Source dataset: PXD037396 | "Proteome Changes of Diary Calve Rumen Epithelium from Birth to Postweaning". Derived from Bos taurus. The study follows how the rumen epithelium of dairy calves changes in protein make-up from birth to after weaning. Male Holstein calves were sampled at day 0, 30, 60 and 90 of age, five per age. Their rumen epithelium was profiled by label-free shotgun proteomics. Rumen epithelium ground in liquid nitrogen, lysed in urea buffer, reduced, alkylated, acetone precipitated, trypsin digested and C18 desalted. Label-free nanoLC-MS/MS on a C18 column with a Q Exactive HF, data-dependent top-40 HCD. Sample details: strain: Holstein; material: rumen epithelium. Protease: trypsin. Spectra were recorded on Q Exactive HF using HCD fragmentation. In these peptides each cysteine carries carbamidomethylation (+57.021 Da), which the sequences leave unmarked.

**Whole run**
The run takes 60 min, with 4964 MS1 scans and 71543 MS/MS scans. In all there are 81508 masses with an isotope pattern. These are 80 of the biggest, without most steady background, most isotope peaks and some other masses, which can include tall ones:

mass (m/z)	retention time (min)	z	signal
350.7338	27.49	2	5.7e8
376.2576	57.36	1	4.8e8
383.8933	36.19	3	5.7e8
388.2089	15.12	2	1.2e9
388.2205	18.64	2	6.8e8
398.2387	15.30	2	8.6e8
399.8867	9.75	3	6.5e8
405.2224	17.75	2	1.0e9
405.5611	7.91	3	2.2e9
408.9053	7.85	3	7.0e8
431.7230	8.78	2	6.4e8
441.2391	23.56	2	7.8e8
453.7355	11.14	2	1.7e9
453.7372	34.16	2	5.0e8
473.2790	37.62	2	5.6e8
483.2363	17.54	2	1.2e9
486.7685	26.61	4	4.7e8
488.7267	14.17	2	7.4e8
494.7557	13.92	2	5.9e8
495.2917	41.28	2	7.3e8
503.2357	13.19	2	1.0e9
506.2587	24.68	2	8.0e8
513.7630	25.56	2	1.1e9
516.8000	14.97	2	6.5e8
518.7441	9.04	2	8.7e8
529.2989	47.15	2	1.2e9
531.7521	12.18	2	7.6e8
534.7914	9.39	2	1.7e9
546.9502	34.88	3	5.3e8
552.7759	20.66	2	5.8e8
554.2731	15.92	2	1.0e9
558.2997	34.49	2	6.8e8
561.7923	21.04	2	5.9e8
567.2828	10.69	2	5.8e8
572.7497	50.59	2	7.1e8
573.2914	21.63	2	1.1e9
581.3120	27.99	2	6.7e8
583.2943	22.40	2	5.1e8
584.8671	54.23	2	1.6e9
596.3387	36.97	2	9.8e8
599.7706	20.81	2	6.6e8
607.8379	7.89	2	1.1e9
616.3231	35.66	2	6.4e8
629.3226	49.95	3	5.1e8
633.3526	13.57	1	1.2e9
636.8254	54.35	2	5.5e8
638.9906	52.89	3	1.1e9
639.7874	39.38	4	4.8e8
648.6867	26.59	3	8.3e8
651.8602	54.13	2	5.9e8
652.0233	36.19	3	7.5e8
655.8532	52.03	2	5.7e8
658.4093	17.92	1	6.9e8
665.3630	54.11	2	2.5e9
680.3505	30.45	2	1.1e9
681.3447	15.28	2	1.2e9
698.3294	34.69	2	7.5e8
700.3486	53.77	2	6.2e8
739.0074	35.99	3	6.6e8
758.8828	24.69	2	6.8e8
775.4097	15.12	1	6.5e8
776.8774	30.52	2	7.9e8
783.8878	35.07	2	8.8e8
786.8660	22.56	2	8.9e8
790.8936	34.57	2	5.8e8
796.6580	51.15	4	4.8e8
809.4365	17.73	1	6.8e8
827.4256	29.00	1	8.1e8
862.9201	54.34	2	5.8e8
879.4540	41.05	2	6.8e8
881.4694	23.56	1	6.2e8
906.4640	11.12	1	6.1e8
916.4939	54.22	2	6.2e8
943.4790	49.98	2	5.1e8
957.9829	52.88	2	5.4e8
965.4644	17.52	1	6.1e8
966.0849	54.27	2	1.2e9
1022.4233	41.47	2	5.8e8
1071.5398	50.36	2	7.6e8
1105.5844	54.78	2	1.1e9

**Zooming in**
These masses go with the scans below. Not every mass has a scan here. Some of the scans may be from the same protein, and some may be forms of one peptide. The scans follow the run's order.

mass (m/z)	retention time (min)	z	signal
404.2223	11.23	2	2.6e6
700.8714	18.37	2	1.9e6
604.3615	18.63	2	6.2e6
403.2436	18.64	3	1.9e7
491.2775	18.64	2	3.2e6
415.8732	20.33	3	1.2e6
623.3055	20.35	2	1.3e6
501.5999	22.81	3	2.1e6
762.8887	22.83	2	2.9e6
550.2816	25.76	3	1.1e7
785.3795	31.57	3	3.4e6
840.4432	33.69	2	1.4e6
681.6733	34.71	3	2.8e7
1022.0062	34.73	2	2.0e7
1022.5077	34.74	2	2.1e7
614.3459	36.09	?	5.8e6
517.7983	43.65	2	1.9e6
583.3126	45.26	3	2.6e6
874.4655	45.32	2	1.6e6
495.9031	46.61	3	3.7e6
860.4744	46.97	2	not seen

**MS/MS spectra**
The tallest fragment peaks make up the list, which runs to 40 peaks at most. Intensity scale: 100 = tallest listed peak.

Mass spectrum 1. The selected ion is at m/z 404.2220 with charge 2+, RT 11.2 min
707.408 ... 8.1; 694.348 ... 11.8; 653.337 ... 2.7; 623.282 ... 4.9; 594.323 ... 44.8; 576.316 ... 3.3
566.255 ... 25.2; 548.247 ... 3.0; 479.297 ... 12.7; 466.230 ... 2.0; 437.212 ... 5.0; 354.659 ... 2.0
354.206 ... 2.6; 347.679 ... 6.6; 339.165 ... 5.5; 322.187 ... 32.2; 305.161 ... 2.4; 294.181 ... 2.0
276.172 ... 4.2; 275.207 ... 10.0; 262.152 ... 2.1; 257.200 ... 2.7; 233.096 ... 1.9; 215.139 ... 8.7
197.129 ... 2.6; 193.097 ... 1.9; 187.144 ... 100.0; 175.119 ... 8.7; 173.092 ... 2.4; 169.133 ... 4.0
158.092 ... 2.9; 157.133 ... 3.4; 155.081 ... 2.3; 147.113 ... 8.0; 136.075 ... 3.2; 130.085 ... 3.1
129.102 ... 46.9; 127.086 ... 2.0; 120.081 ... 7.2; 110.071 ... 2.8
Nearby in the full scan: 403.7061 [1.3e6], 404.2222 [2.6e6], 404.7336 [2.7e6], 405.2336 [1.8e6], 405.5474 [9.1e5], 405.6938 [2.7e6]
Ions assigned: no ion series assigned
Putative IDs: not identified

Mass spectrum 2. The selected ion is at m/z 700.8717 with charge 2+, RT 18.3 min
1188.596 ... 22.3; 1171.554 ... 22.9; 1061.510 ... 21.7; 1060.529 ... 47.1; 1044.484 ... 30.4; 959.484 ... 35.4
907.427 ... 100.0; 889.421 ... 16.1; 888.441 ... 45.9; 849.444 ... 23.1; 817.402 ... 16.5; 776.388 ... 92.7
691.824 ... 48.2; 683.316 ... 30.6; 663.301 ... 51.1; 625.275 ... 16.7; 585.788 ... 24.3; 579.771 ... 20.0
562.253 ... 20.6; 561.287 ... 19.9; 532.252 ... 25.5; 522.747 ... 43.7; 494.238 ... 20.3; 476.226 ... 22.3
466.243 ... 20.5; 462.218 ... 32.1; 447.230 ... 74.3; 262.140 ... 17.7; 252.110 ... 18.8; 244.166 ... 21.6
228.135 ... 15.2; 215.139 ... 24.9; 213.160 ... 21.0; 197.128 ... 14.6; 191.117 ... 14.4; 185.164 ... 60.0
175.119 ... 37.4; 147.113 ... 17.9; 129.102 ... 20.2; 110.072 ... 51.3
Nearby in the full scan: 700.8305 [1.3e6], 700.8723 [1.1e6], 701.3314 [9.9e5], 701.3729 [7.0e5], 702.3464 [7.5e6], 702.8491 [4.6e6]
Ions assigned:
- y1+ +K, 147.113
- y2+ +D, 262.140
- y4+ +AE, 462.218
- y5+ +V, 561.287
- y7+ +QQ, 817.402
- y8+ +A, 888.441
- y9+ +A, 959.484
- y10+ +T, 1060.529
- y11+ +Q, 1188.596
- b2+ +LV, 213.160
- y1-H2O+, 129.102
- y11-NH3+, 1171.554
- y11-H2O++, 585.788
- a2+, 185.164
Putative IDs:
1. LVQTAAQQVAEDK: 99%
Source protein: Protein Hikeshi (HIKESHI, Q56JY0)

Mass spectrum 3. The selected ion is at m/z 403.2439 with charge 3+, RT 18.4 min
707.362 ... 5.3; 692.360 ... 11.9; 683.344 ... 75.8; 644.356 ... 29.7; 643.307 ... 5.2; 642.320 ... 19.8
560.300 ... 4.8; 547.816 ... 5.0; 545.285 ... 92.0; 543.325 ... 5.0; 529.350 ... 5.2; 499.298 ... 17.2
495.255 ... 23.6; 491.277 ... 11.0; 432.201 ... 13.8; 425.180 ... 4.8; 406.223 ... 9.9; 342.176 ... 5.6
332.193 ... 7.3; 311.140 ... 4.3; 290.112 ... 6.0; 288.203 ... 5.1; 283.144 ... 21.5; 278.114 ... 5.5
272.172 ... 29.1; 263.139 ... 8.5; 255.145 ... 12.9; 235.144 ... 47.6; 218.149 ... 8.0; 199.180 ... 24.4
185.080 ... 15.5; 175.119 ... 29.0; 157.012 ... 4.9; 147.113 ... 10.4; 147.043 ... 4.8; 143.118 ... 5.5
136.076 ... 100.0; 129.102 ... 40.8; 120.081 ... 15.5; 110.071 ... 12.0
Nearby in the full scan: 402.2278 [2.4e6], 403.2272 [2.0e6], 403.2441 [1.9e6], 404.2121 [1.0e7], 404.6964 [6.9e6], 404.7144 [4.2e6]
Ions assigned:
- y1+ +R, 175.119
- y2+ +P, 272.172
- y6+, 683.344
- y6++, 342.176
- y7++ +K, 406.223
- y9++ +GL, 491.277
- y10++ +I, 547.816
- y2-NH3+, 255.145
- a2+, 199.180
Putative IDs:
1. IIGLKPQGEPR: 99%
Source protein: Sodium/potassium-transporting ATPase subunit beta-3 (ATP1B3, Q3T0C6)

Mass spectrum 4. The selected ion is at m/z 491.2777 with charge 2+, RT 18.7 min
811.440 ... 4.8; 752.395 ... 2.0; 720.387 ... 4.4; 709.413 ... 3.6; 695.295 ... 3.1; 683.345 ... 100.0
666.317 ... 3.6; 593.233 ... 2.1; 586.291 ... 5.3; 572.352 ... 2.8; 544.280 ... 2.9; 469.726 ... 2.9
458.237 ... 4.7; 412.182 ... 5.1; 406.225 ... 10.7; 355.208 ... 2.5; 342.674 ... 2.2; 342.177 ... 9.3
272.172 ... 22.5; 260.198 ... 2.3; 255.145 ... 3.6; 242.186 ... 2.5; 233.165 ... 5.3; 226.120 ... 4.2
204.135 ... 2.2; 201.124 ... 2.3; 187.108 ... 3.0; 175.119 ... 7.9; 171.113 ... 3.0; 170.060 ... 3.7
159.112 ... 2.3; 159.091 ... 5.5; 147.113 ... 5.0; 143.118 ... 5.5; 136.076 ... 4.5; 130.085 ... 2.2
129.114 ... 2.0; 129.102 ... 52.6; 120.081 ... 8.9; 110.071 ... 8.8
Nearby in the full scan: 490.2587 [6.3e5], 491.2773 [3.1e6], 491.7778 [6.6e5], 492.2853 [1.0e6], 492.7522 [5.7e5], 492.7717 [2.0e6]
Compared with scan 3, the neutral mass is about 226.17 Da lighter. The two peak together, so the shorter may have broken off the longer in the ion source. The peaks in common include scan 3's y1+, y2+, y6+, y6++ and y7++.
Ions assigned:
- y1+ +R, 175.119
- y2+ +P, 272.172
- y4+ +GE, 458.237
- y5+ +Q, 586.291
- y6+ +P, 683.345
- y6++, 342.177
- y7+ +K, 811.440
- y7++, 406.225
- b2+ +GL, 171.113
- y2-NH3+, 255.145
- y6-NH3+, 666.317
- a2+, 143.118
- int(PQ), 226.120
- int(LK), 242.186
- int(PQGE), 412.182
- imm. R, 129.114
Putative IDs:
1. GLKPQGEPR: 99%
Source protein: Sodium/potassium-transporting ATPase subunit beta-3 (ATP1B3, Q3T0C6)

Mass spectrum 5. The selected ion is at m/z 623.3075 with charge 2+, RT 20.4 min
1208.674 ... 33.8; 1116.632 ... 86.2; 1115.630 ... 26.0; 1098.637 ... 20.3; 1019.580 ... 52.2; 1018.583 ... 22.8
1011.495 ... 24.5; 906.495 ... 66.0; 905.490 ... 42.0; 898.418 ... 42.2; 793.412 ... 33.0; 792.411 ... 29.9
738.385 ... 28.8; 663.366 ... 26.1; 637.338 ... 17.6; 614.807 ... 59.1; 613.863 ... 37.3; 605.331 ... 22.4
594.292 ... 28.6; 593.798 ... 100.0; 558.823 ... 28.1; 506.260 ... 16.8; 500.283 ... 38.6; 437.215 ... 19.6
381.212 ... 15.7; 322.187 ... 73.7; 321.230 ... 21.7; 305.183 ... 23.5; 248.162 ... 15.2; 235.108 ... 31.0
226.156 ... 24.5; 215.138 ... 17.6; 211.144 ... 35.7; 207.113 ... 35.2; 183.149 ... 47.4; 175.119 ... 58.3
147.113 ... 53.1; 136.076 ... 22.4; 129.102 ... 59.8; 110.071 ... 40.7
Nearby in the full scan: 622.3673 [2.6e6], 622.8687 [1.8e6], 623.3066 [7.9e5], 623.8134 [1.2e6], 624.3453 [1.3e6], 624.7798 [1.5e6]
Ions assigned:
- y1+ +R, 175.119
- y4+ +PLD, 500.283
- y5+ +H, 637.338
- y6+ +T, 738.385
- y7+ +C, 898.418
- y8+ +I, 1011.495
- y8++, 506.260
- b2+ +AY, 235.108
- a2+, 207.113
- imm. H, 110.071
- imm. Y, 136.076
Putative IDs:
1. AYICTHPLDR: 99%
Source protein: Complex I assembly factor ACAD9, mitochondrial (ACAD9, A0A3Q1MP25)

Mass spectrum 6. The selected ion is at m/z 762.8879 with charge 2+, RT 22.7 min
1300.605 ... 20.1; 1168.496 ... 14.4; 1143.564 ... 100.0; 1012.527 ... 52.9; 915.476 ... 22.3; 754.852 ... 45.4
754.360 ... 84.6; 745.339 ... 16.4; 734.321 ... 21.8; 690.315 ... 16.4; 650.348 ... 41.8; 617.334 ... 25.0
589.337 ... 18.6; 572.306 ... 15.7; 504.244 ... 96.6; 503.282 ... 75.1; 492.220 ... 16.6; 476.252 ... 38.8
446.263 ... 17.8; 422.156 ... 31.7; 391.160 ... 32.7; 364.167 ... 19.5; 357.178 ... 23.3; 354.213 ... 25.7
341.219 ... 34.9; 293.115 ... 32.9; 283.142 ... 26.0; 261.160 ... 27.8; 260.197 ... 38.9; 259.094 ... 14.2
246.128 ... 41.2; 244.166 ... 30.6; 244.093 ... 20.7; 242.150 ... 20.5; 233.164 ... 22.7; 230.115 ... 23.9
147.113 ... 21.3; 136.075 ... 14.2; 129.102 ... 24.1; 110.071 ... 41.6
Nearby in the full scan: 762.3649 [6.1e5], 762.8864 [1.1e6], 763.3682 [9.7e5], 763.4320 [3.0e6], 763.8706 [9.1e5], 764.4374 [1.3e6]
Ions assigned:
- y1+ +K, 147.113
- y2+ +P, 244.166
- y11+, 1143.564
- b3+ +APN, 283.142
- y1-H2O+, 129.102
- prec-NH3++, 754.360
Putative IDs:
1. APNVPAAEPVPESPK with a sodium ion in place of a proton (+21.982 Da) (unlocalised): 25%
Source protein: Adenylate kinase 2, mitochondrial (AK2, P08166), if the peptide is right

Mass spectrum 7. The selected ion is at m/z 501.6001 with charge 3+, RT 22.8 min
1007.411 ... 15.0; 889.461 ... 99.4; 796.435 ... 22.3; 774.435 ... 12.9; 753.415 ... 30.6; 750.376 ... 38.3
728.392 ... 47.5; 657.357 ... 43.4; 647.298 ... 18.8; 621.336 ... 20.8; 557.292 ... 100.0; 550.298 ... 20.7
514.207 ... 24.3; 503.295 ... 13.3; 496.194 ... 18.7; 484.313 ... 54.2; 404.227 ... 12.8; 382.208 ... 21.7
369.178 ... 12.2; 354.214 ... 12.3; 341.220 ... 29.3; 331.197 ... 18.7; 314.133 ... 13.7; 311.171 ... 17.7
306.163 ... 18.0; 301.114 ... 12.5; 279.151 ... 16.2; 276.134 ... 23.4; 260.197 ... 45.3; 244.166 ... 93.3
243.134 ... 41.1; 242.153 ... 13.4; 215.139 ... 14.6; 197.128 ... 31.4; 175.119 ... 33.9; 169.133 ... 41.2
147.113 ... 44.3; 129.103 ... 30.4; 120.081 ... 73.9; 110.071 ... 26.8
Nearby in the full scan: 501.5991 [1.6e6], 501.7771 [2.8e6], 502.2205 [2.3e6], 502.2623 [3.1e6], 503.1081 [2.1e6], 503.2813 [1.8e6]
Ions assigned:
- y1+ +K, 147.113
- y2+ +P, 244.166
- y3+ +S, 331.197
- y5+ +PE, 557.292
- y5++, 279.151
- y7+ +PV, 753.415
- b4+, 382.208
- b6+ +PA, 550.298
- b7+ +A, 621.336
- b8+ +E, 750.376
- y1-H2O+, 129.103
- a4+, 354.214
- int(PNV), 311.171
- int(PES), 314.133
- int(PAAE), 369.178
Putative IDs:
1. APNVPAAEPVPESPK: 99%
Source protein: Adenylate kinase 2, mitochondrial (AK2, P08166)

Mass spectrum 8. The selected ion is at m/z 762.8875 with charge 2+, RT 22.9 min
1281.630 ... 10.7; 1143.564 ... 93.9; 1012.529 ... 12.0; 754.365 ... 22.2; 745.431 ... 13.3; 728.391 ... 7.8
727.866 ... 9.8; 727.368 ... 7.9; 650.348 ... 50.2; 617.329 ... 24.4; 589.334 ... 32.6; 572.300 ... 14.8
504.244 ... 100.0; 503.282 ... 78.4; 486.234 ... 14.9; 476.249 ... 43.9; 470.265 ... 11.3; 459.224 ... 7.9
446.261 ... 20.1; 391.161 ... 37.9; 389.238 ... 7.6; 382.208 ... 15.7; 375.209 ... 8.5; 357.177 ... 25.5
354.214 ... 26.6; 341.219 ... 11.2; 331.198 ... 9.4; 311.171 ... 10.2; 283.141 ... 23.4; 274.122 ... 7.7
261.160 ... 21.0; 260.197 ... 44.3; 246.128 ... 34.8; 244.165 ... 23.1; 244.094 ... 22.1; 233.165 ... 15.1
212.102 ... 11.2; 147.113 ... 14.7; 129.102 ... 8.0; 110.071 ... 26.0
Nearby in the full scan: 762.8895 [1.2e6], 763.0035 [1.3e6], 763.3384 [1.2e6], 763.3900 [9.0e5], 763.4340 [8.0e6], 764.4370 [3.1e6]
Ions assigned:
- y1+ +K, 147.113
- y2+ +P, 244.165
- y3+ +S, 331.198
- y11+, 1143.564
- y14++ +PNV, 727.368
- b3+ +APN, 283.141
- b4+ +V, 382.208
- y1-H2O+, 129.102
- a4+, 354.214
- int(PNV), 311.171
- int(PAAE(+21.98)), 391.161
- y14++ isotope, 727.866
Putative IDs:
1. APNVPAAEPVPESPK plus a sodium ion in place of a proton (+21.982 Da), site not determined: 40%
Source protein: Adenylate kinase 2, mitochondrial (AK2, P08166), if the peptide is right

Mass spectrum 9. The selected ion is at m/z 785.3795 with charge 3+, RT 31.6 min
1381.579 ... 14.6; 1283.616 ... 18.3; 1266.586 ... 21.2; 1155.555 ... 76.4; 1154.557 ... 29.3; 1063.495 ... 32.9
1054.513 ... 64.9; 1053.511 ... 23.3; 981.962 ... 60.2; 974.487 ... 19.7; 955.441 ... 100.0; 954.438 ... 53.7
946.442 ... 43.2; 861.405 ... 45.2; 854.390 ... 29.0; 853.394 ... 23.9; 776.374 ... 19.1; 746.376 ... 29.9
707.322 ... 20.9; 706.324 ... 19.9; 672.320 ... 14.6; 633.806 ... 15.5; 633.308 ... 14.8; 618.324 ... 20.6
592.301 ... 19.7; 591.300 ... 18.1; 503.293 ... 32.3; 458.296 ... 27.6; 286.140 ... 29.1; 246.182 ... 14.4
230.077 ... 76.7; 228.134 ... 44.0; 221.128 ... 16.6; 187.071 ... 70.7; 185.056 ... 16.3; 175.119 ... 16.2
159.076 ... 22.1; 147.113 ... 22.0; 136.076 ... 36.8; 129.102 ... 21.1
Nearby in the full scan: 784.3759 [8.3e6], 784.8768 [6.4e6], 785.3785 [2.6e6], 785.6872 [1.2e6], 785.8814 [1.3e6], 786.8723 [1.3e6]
Ions assigned:
- y1+ +R, 175.119
- y4+ +TIN, 503.293
- y5+ +D, 618.324
- y6+ +Q, 746.376
- y7+ +D, 861.405
- y8+ +I, 974.487
- b9+, 1063.495
- y18-H2O++, 1054.513
- imm. Y, 136.076
Putative IDs:
1. NNYATM(+15.99)RPVSTEIDQDTINR: 30%
2. NNYATMRP(+15.99)VSTEIDQDTINR: 10%
The site of the modification is ambiguous.

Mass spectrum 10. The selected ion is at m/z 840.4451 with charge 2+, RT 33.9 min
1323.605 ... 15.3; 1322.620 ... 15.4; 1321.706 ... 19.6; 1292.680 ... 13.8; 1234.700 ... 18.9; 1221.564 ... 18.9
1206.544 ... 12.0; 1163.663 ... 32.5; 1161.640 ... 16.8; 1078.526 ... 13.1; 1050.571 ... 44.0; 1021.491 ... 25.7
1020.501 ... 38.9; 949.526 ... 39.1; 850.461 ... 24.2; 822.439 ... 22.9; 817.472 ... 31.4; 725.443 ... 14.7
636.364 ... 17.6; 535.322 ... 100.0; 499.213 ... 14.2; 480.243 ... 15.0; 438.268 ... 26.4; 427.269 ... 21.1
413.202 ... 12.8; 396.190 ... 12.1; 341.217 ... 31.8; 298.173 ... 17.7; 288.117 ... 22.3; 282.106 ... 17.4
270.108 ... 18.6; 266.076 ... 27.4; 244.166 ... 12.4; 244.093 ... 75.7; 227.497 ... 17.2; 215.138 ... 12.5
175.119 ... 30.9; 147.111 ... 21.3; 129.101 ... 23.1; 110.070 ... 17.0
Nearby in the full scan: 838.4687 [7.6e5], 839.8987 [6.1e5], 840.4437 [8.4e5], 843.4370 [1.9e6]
Ions assigned:
- y1+ +K, 147.111
- y2+ +P, 244.166
- y3+ +P, 341.217
- y4+ +P, 438.268
- y5+ +P, 535.322
- y6+ +T, 636.364
- y8+ +DV, 850.461
- y9+ +V, 949.526
- y10+ +T, 1050.571
- y11+ +L, 1163.663
- y12+ +A, 1234.700
- y13+ +S, 1321.706
- b3+ +ADT, 288.117
- y1-H2O+, 129.101
- b3-H2O+, 270.108
- b6-H2O+, 499.213
- int(LT), 215.138
- int(VTP), 298.173
- int(DVTP), 413.202
Putative IDs:
1. ADTASALTVDVTPPPPK: 99%
Source protein: Golgi reassembly stacking protein 2 (GORASP2, A0A3Q1MS08)

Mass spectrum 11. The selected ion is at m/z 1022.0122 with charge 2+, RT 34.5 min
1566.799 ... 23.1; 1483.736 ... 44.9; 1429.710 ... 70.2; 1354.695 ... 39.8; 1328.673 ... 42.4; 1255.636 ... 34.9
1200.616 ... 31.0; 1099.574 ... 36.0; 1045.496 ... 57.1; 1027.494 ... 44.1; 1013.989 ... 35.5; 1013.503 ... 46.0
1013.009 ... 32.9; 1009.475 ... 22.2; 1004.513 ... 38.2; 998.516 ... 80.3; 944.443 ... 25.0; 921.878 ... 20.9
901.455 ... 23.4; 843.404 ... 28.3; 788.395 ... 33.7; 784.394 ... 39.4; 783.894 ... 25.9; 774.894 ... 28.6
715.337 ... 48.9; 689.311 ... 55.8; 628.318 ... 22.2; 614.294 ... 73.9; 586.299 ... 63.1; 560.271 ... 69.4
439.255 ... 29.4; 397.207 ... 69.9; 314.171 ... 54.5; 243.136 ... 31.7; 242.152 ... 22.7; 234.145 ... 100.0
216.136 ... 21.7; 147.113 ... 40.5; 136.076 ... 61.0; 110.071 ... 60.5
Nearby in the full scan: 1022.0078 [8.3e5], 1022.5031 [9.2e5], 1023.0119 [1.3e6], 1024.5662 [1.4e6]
Ions assigned:
- y1+ +K, 147.113
- y2+ +S, 234.145
- y3+ +Y, 397.207
- y4+ +Y, 560.271
- y5+ +E, 689.311
- y6+ +V, 788.395
- y7+ +L, 901.455
- y8+ +P, 998.516
- y9+ +T, 1099.574
- y10+ +T, 1200.616
- y11+ +Q, 1328.673
- y12+ +T, 1429.710
- y13+ +H, 1566.799
- y13++, 783.894
- b2+ +LE, 243.136
- b3+ +A, 314.171
- b5+ +YH, 614.294
- b6+ +T, 715.337
- b7+ +Q, 843.404
- b8+ +T, 944.443
- b9+ +T, 1045.496
- b11+ +PL, 1255.636
- b11++, 628.318
- b12+ +V, 1354.695
- b13+ +E, 1483.736
- y2-H2O+, 216.136
- y13-H2O++, 774.894
- b9-H2O+, 1027.494
- a5+, 586.299
- prec-H2O++, 1013.009
- prec-NH3++, 1013.503
- int(PLVE), 439.255
- imm. H, 110.071
- imm. Y, 136.076
- y13++ isotope, 784.394
Putative IDs:
1. LEAYHTQTTPLVEYYSK: 99%
Source protein: Adenylate kinase 2, mitochondrial (AK2, P08166)

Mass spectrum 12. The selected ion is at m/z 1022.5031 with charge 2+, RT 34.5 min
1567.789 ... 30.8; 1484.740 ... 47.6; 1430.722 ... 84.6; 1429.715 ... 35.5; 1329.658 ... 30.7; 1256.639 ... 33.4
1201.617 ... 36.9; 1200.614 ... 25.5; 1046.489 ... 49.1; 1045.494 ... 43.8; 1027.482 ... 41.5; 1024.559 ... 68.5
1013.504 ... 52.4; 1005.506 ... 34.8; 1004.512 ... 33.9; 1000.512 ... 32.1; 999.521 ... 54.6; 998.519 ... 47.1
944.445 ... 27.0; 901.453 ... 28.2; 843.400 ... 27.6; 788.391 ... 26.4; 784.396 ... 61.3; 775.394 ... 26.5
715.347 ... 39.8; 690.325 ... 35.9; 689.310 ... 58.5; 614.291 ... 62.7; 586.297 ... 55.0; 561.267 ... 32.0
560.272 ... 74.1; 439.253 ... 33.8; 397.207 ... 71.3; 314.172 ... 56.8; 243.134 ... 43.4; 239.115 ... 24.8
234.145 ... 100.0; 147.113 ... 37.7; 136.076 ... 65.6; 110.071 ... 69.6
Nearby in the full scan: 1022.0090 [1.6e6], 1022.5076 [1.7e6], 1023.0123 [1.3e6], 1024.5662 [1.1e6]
Ions assigned:
- y1+ +K, 147.113
- y2+ +S, 234.145
- y3+ +Y, 397.207
- y4+ +Y, 560.272
- y5+ +E, 689.310
- y6+ +V, 788.391
- y8+ +PL, 998.519
- y10+ +TT, 1200.614
- y12+ +TQ, 1429.715
- b2+ +LE, 243.134
- b3+ +A, 314.172
- b5+ +YH, 614.291
- b6+ +T, 715.347
- b7+ +Q, 843.400
- b8+ +T, 944.445
- b9+ +T, 1045.494
- b9-H2O+, 1027.482
- a5+, 586.297
- prec-NH3++, 1013.504
- int(HT), 239.115
- int(PLVE), 439.253
- imm. H, 110.071
- imm. Y, 136.076
- y8+ isotope, 999.521
- b9+ isotope, 1046.489
- y10+ isotope, 1201.617
- y12+ isotope, 1430.722
Putative IDs:
1. LEAYHTQTTPLVEYYSK as its M+1 isotope: 35%
Source protein: Adenylate kinase 2, mitochondrial (AK2, P08166), if the peptide is right

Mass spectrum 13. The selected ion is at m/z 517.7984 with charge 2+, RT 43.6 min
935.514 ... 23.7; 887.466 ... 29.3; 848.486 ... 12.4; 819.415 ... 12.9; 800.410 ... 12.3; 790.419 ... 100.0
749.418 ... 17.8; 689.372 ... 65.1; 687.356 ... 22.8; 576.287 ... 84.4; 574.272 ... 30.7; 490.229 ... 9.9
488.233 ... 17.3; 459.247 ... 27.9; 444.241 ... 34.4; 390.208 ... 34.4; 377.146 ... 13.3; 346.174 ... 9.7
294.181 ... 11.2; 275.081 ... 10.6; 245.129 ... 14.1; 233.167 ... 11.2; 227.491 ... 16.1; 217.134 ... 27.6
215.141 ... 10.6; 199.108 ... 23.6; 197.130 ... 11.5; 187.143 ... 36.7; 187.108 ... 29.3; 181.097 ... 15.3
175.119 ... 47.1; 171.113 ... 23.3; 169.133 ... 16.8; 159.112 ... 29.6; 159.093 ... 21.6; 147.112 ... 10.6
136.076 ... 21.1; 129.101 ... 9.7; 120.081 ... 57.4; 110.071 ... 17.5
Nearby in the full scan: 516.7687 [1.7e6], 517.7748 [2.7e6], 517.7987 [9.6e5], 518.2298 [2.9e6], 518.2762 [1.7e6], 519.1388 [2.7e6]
Ions assigned:
- y1+ +K, 147.112
- y6+, 749.418
- y7+ +V, 848.486
- y8+ +S, 935.514
- b2+ +VS, 187.108
- y1-H2O+, 129.101
- a2+, 159.112
- imm. F, 120.081
Putative IDs:
1. VSVNDFIIK: 99%
Source protein: Pyruvate dehydrogenase protein X component (PDHX, P22439)

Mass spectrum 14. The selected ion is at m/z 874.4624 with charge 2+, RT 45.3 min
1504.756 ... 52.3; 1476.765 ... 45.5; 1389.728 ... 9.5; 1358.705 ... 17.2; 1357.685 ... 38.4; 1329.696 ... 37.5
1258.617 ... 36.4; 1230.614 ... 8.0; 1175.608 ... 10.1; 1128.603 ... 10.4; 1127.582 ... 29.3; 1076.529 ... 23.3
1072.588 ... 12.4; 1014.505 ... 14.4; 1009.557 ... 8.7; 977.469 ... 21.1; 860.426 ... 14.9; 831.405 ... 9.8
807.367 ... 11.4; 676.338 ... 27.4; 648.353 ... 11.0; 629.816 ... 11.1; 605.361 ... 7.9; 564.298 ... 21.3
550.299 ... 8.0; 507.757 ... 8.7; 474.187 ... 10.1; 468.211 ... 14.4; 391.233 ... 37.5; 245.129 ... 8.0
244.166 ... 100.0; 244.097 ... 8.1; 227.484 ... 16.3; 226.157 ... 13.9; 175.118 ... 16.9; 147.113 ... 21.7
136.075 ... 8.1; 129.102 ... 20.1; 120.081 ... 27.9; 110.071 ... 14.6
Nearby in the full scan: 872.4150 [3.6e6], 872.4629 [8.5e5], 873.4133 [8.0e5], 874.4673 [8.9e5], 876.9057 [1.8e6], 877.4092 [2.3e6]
Ions assigned:
- y1+ +K, 147.113
- y2+ +P, 244.166
- y3+ +F, 391.233
- y10+, 1072.588
- b5+, 676.338
- b7+ +PS, 860.426
- b9+ +PG, 1014.505
- b9++, 507.757
- b10+ +L, 1127.582
- b10++, 564.298
- b11+ +M, 1258.617
- b11++, 629.816
- b12+ +V, 1357.685
- b13+ +F, 1504.756
- y1-H2O+, 129.102
- y2-H2O+, 226.157
- y12-H2O++, 648.353
- a12+, 1329.696
- a13+, 1476.765
- int(LM), 245.129
- imm. F, 120.081
- imm. Y, 136.075
Putative IDs:
1. YRDQIPSPGLMVFPK: 99%
Source protein: Sodium/potassium-transporting ATPase subunit beta-3 (ATP1B3, Q3T0C6)

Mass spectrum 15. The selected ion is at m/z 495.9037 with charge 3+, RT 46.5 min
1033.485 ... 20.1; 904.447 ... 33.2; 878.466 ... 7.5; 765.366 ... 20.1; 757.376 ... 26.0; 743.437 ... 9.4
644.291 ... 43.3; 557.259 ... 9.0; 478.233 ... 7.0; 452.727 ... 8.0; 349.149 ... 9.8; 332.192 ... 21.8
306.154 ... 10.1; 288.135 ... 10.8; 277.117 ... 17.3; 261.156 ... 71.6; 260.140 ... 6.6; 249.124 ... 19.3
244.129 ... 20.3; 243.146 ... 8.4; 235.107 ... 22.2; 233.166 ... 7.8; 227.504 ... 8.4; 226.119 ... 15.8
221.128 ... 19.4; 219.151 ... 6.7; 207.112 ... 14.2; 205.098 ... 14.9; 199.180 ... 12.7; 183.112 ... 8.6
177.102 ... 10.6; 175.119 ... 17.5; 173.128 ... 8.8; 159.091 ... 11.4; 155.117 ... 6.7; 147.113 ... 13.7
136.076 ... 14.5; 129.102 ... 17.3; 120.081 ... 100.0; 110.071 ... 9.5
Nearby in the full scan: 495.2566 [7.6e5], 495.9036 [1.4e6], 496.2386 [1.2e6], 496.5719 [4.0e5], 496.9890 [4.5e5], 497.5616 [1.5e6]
Ions assigned:
- y1+ +R, 175.119
- y2+ +M, 306.154
- y4+ +NH, 557.259
- y5+ +S, 644.291
- y6+ +L, 757.376
- y7+ +F, 904.447
- y7++, 452.727
- y8+ +E, 1033.485
- b2+ +FG, 205.098
- b3-H2O+, 288.135
- a2+, 177.102
- int(TF-CO), 221.128
- int(TF), 249.124
- int(FE), 277.117
- imm. H, 110.071
- imm. F, 120.081
Putative IDs:
1. FGTFEFLSNHMR: 99%
Source protein: Tricarboxylate transport protein, mitochondrial (SLC25A1, P79110)

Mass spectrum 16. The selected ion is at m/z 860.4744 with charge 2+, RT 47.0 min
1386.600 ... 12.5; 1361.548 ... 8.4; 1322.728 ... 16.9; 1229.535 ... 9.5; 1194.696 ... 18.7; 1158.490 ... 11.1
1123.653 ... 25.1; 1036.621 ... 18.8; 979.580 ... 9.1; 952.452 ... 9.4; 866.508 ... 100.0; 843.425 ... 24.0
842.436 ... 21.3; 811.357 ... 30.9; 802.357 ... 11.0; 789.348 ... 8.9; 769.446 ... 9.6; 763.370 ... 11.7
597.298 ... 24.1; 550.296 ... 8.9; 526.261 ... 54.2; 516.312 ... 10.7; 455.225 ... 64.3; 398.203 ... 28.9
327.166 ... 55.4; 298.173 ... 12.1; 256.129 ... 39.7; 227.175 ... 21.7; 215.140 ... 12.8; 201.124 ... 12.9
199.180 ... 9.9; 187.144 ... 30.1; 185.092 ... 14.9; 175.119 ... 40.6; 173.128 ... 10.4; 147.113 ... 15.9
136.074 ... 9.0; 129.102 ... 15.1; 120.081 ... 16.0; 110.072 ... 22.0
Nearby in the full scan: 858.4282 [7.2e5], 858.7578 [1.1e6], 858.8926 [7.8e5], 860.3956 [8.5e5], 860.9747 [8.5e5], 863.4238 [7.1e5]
Ions assigned:
- y1+ +K, 147.113
- y5+, 516.312
- y8+ +GPV, 769.446
- y9+ +P, 866.508
- y10+ +L, 979.580
- y11+ +G, 1036.621
- y12+ +S, 1123.653
- y13+ +A, 1194.696
- y15+ +GA, 1322.728
- b2+ +(+42.01)-AA, 185.092
- b3+ +A, 256.129
- b4+ +A, 327.166
- b5+ +A, 398.203
- b6+ +G, 455.225
- b7+ +A, 526.261
- b8+ +A, 597.298
- y1-H2O+, 129.102
- int(PGPVAQ), 550.296
Putative IDs:
1. (+42.01)-AAAAAGAASGLPGPVAQGLK: 99%
Source protein: Importin 9 (IPO9, G5E567)

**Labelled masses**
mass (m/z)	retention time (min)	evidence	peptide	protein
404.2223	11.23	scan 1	unknown	-
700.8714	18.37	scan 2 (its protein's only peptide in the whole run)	LVQTAAQQVAEDK	HIKESHI (rests on one peptide)
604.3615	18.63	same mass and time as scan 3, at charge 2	IIGLKPQGEPR	ATP1B3
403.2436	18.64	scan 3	IIGLKPQGEPR	ATP1B3
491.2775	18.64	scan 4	GLKPQGEPR	ATP1B3
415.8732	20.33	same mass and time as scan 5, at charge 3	AYICTHPLDR	ACAD9
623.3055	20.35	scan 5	AYICTHPLDR	ACAD9
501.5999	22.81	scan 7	APNVPAAEPVPESPK	AK2
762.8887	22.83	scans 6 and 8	APNVPAAEPVPESPK + a sodium ion in place of a proton (+21.982 Da) (site open) (only a guess)	AK2, if the peptide is right
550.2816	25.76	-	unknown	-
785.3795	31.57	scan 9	NNYATM(+15.99)RPVSTEIDQDTINR (only a guess)	-
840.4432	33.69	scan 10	ADTASALTVDVTPPPPK	GORASP2
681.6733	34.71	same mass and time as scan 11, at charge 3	LEAYHTQTTPLVEYYSK	AK2
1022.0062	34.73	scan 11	LEAYHTQTTPLVEYYSK	AK2
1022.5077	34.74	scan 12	LEAYHTQTTPLVEYYSK as its M+1 isotope (only a guess)	AK2, if the peptide is right
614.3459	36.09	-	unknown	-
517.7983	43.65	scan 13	VSVNDFIIK	PDHX
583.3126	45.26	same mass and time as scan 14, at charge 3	YRDQIPSPGLMVFPK	ATP1B3
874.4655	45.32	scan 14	YRDQIPSPGLMVFPK	ATP1B3
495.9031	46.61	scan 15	FGTFEFLSNHMR	SLC25A1
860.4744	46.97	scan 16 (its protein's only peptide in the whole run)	(+42.01)-AAAAAGAASGLPGPVAQGLK	IPO9 (rests on one peptide)

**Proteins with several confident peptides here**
- Scans 3, 4 and 14: 3 peptides of Sodium/potassium-transporting ATPase subunit beta-3 (ATP1B3, Q3T0C6). These scans cover residues 72-86 and 178-188 of its 279 residues.
- Scans 7 and 11: 2 peptides of Adenylate kinase 2, mitochondrial (AK2, P08166). These scans cover residues 2-16 and 189-205 of its 241 residues. Scans 6, 8 and 12 may belong here too.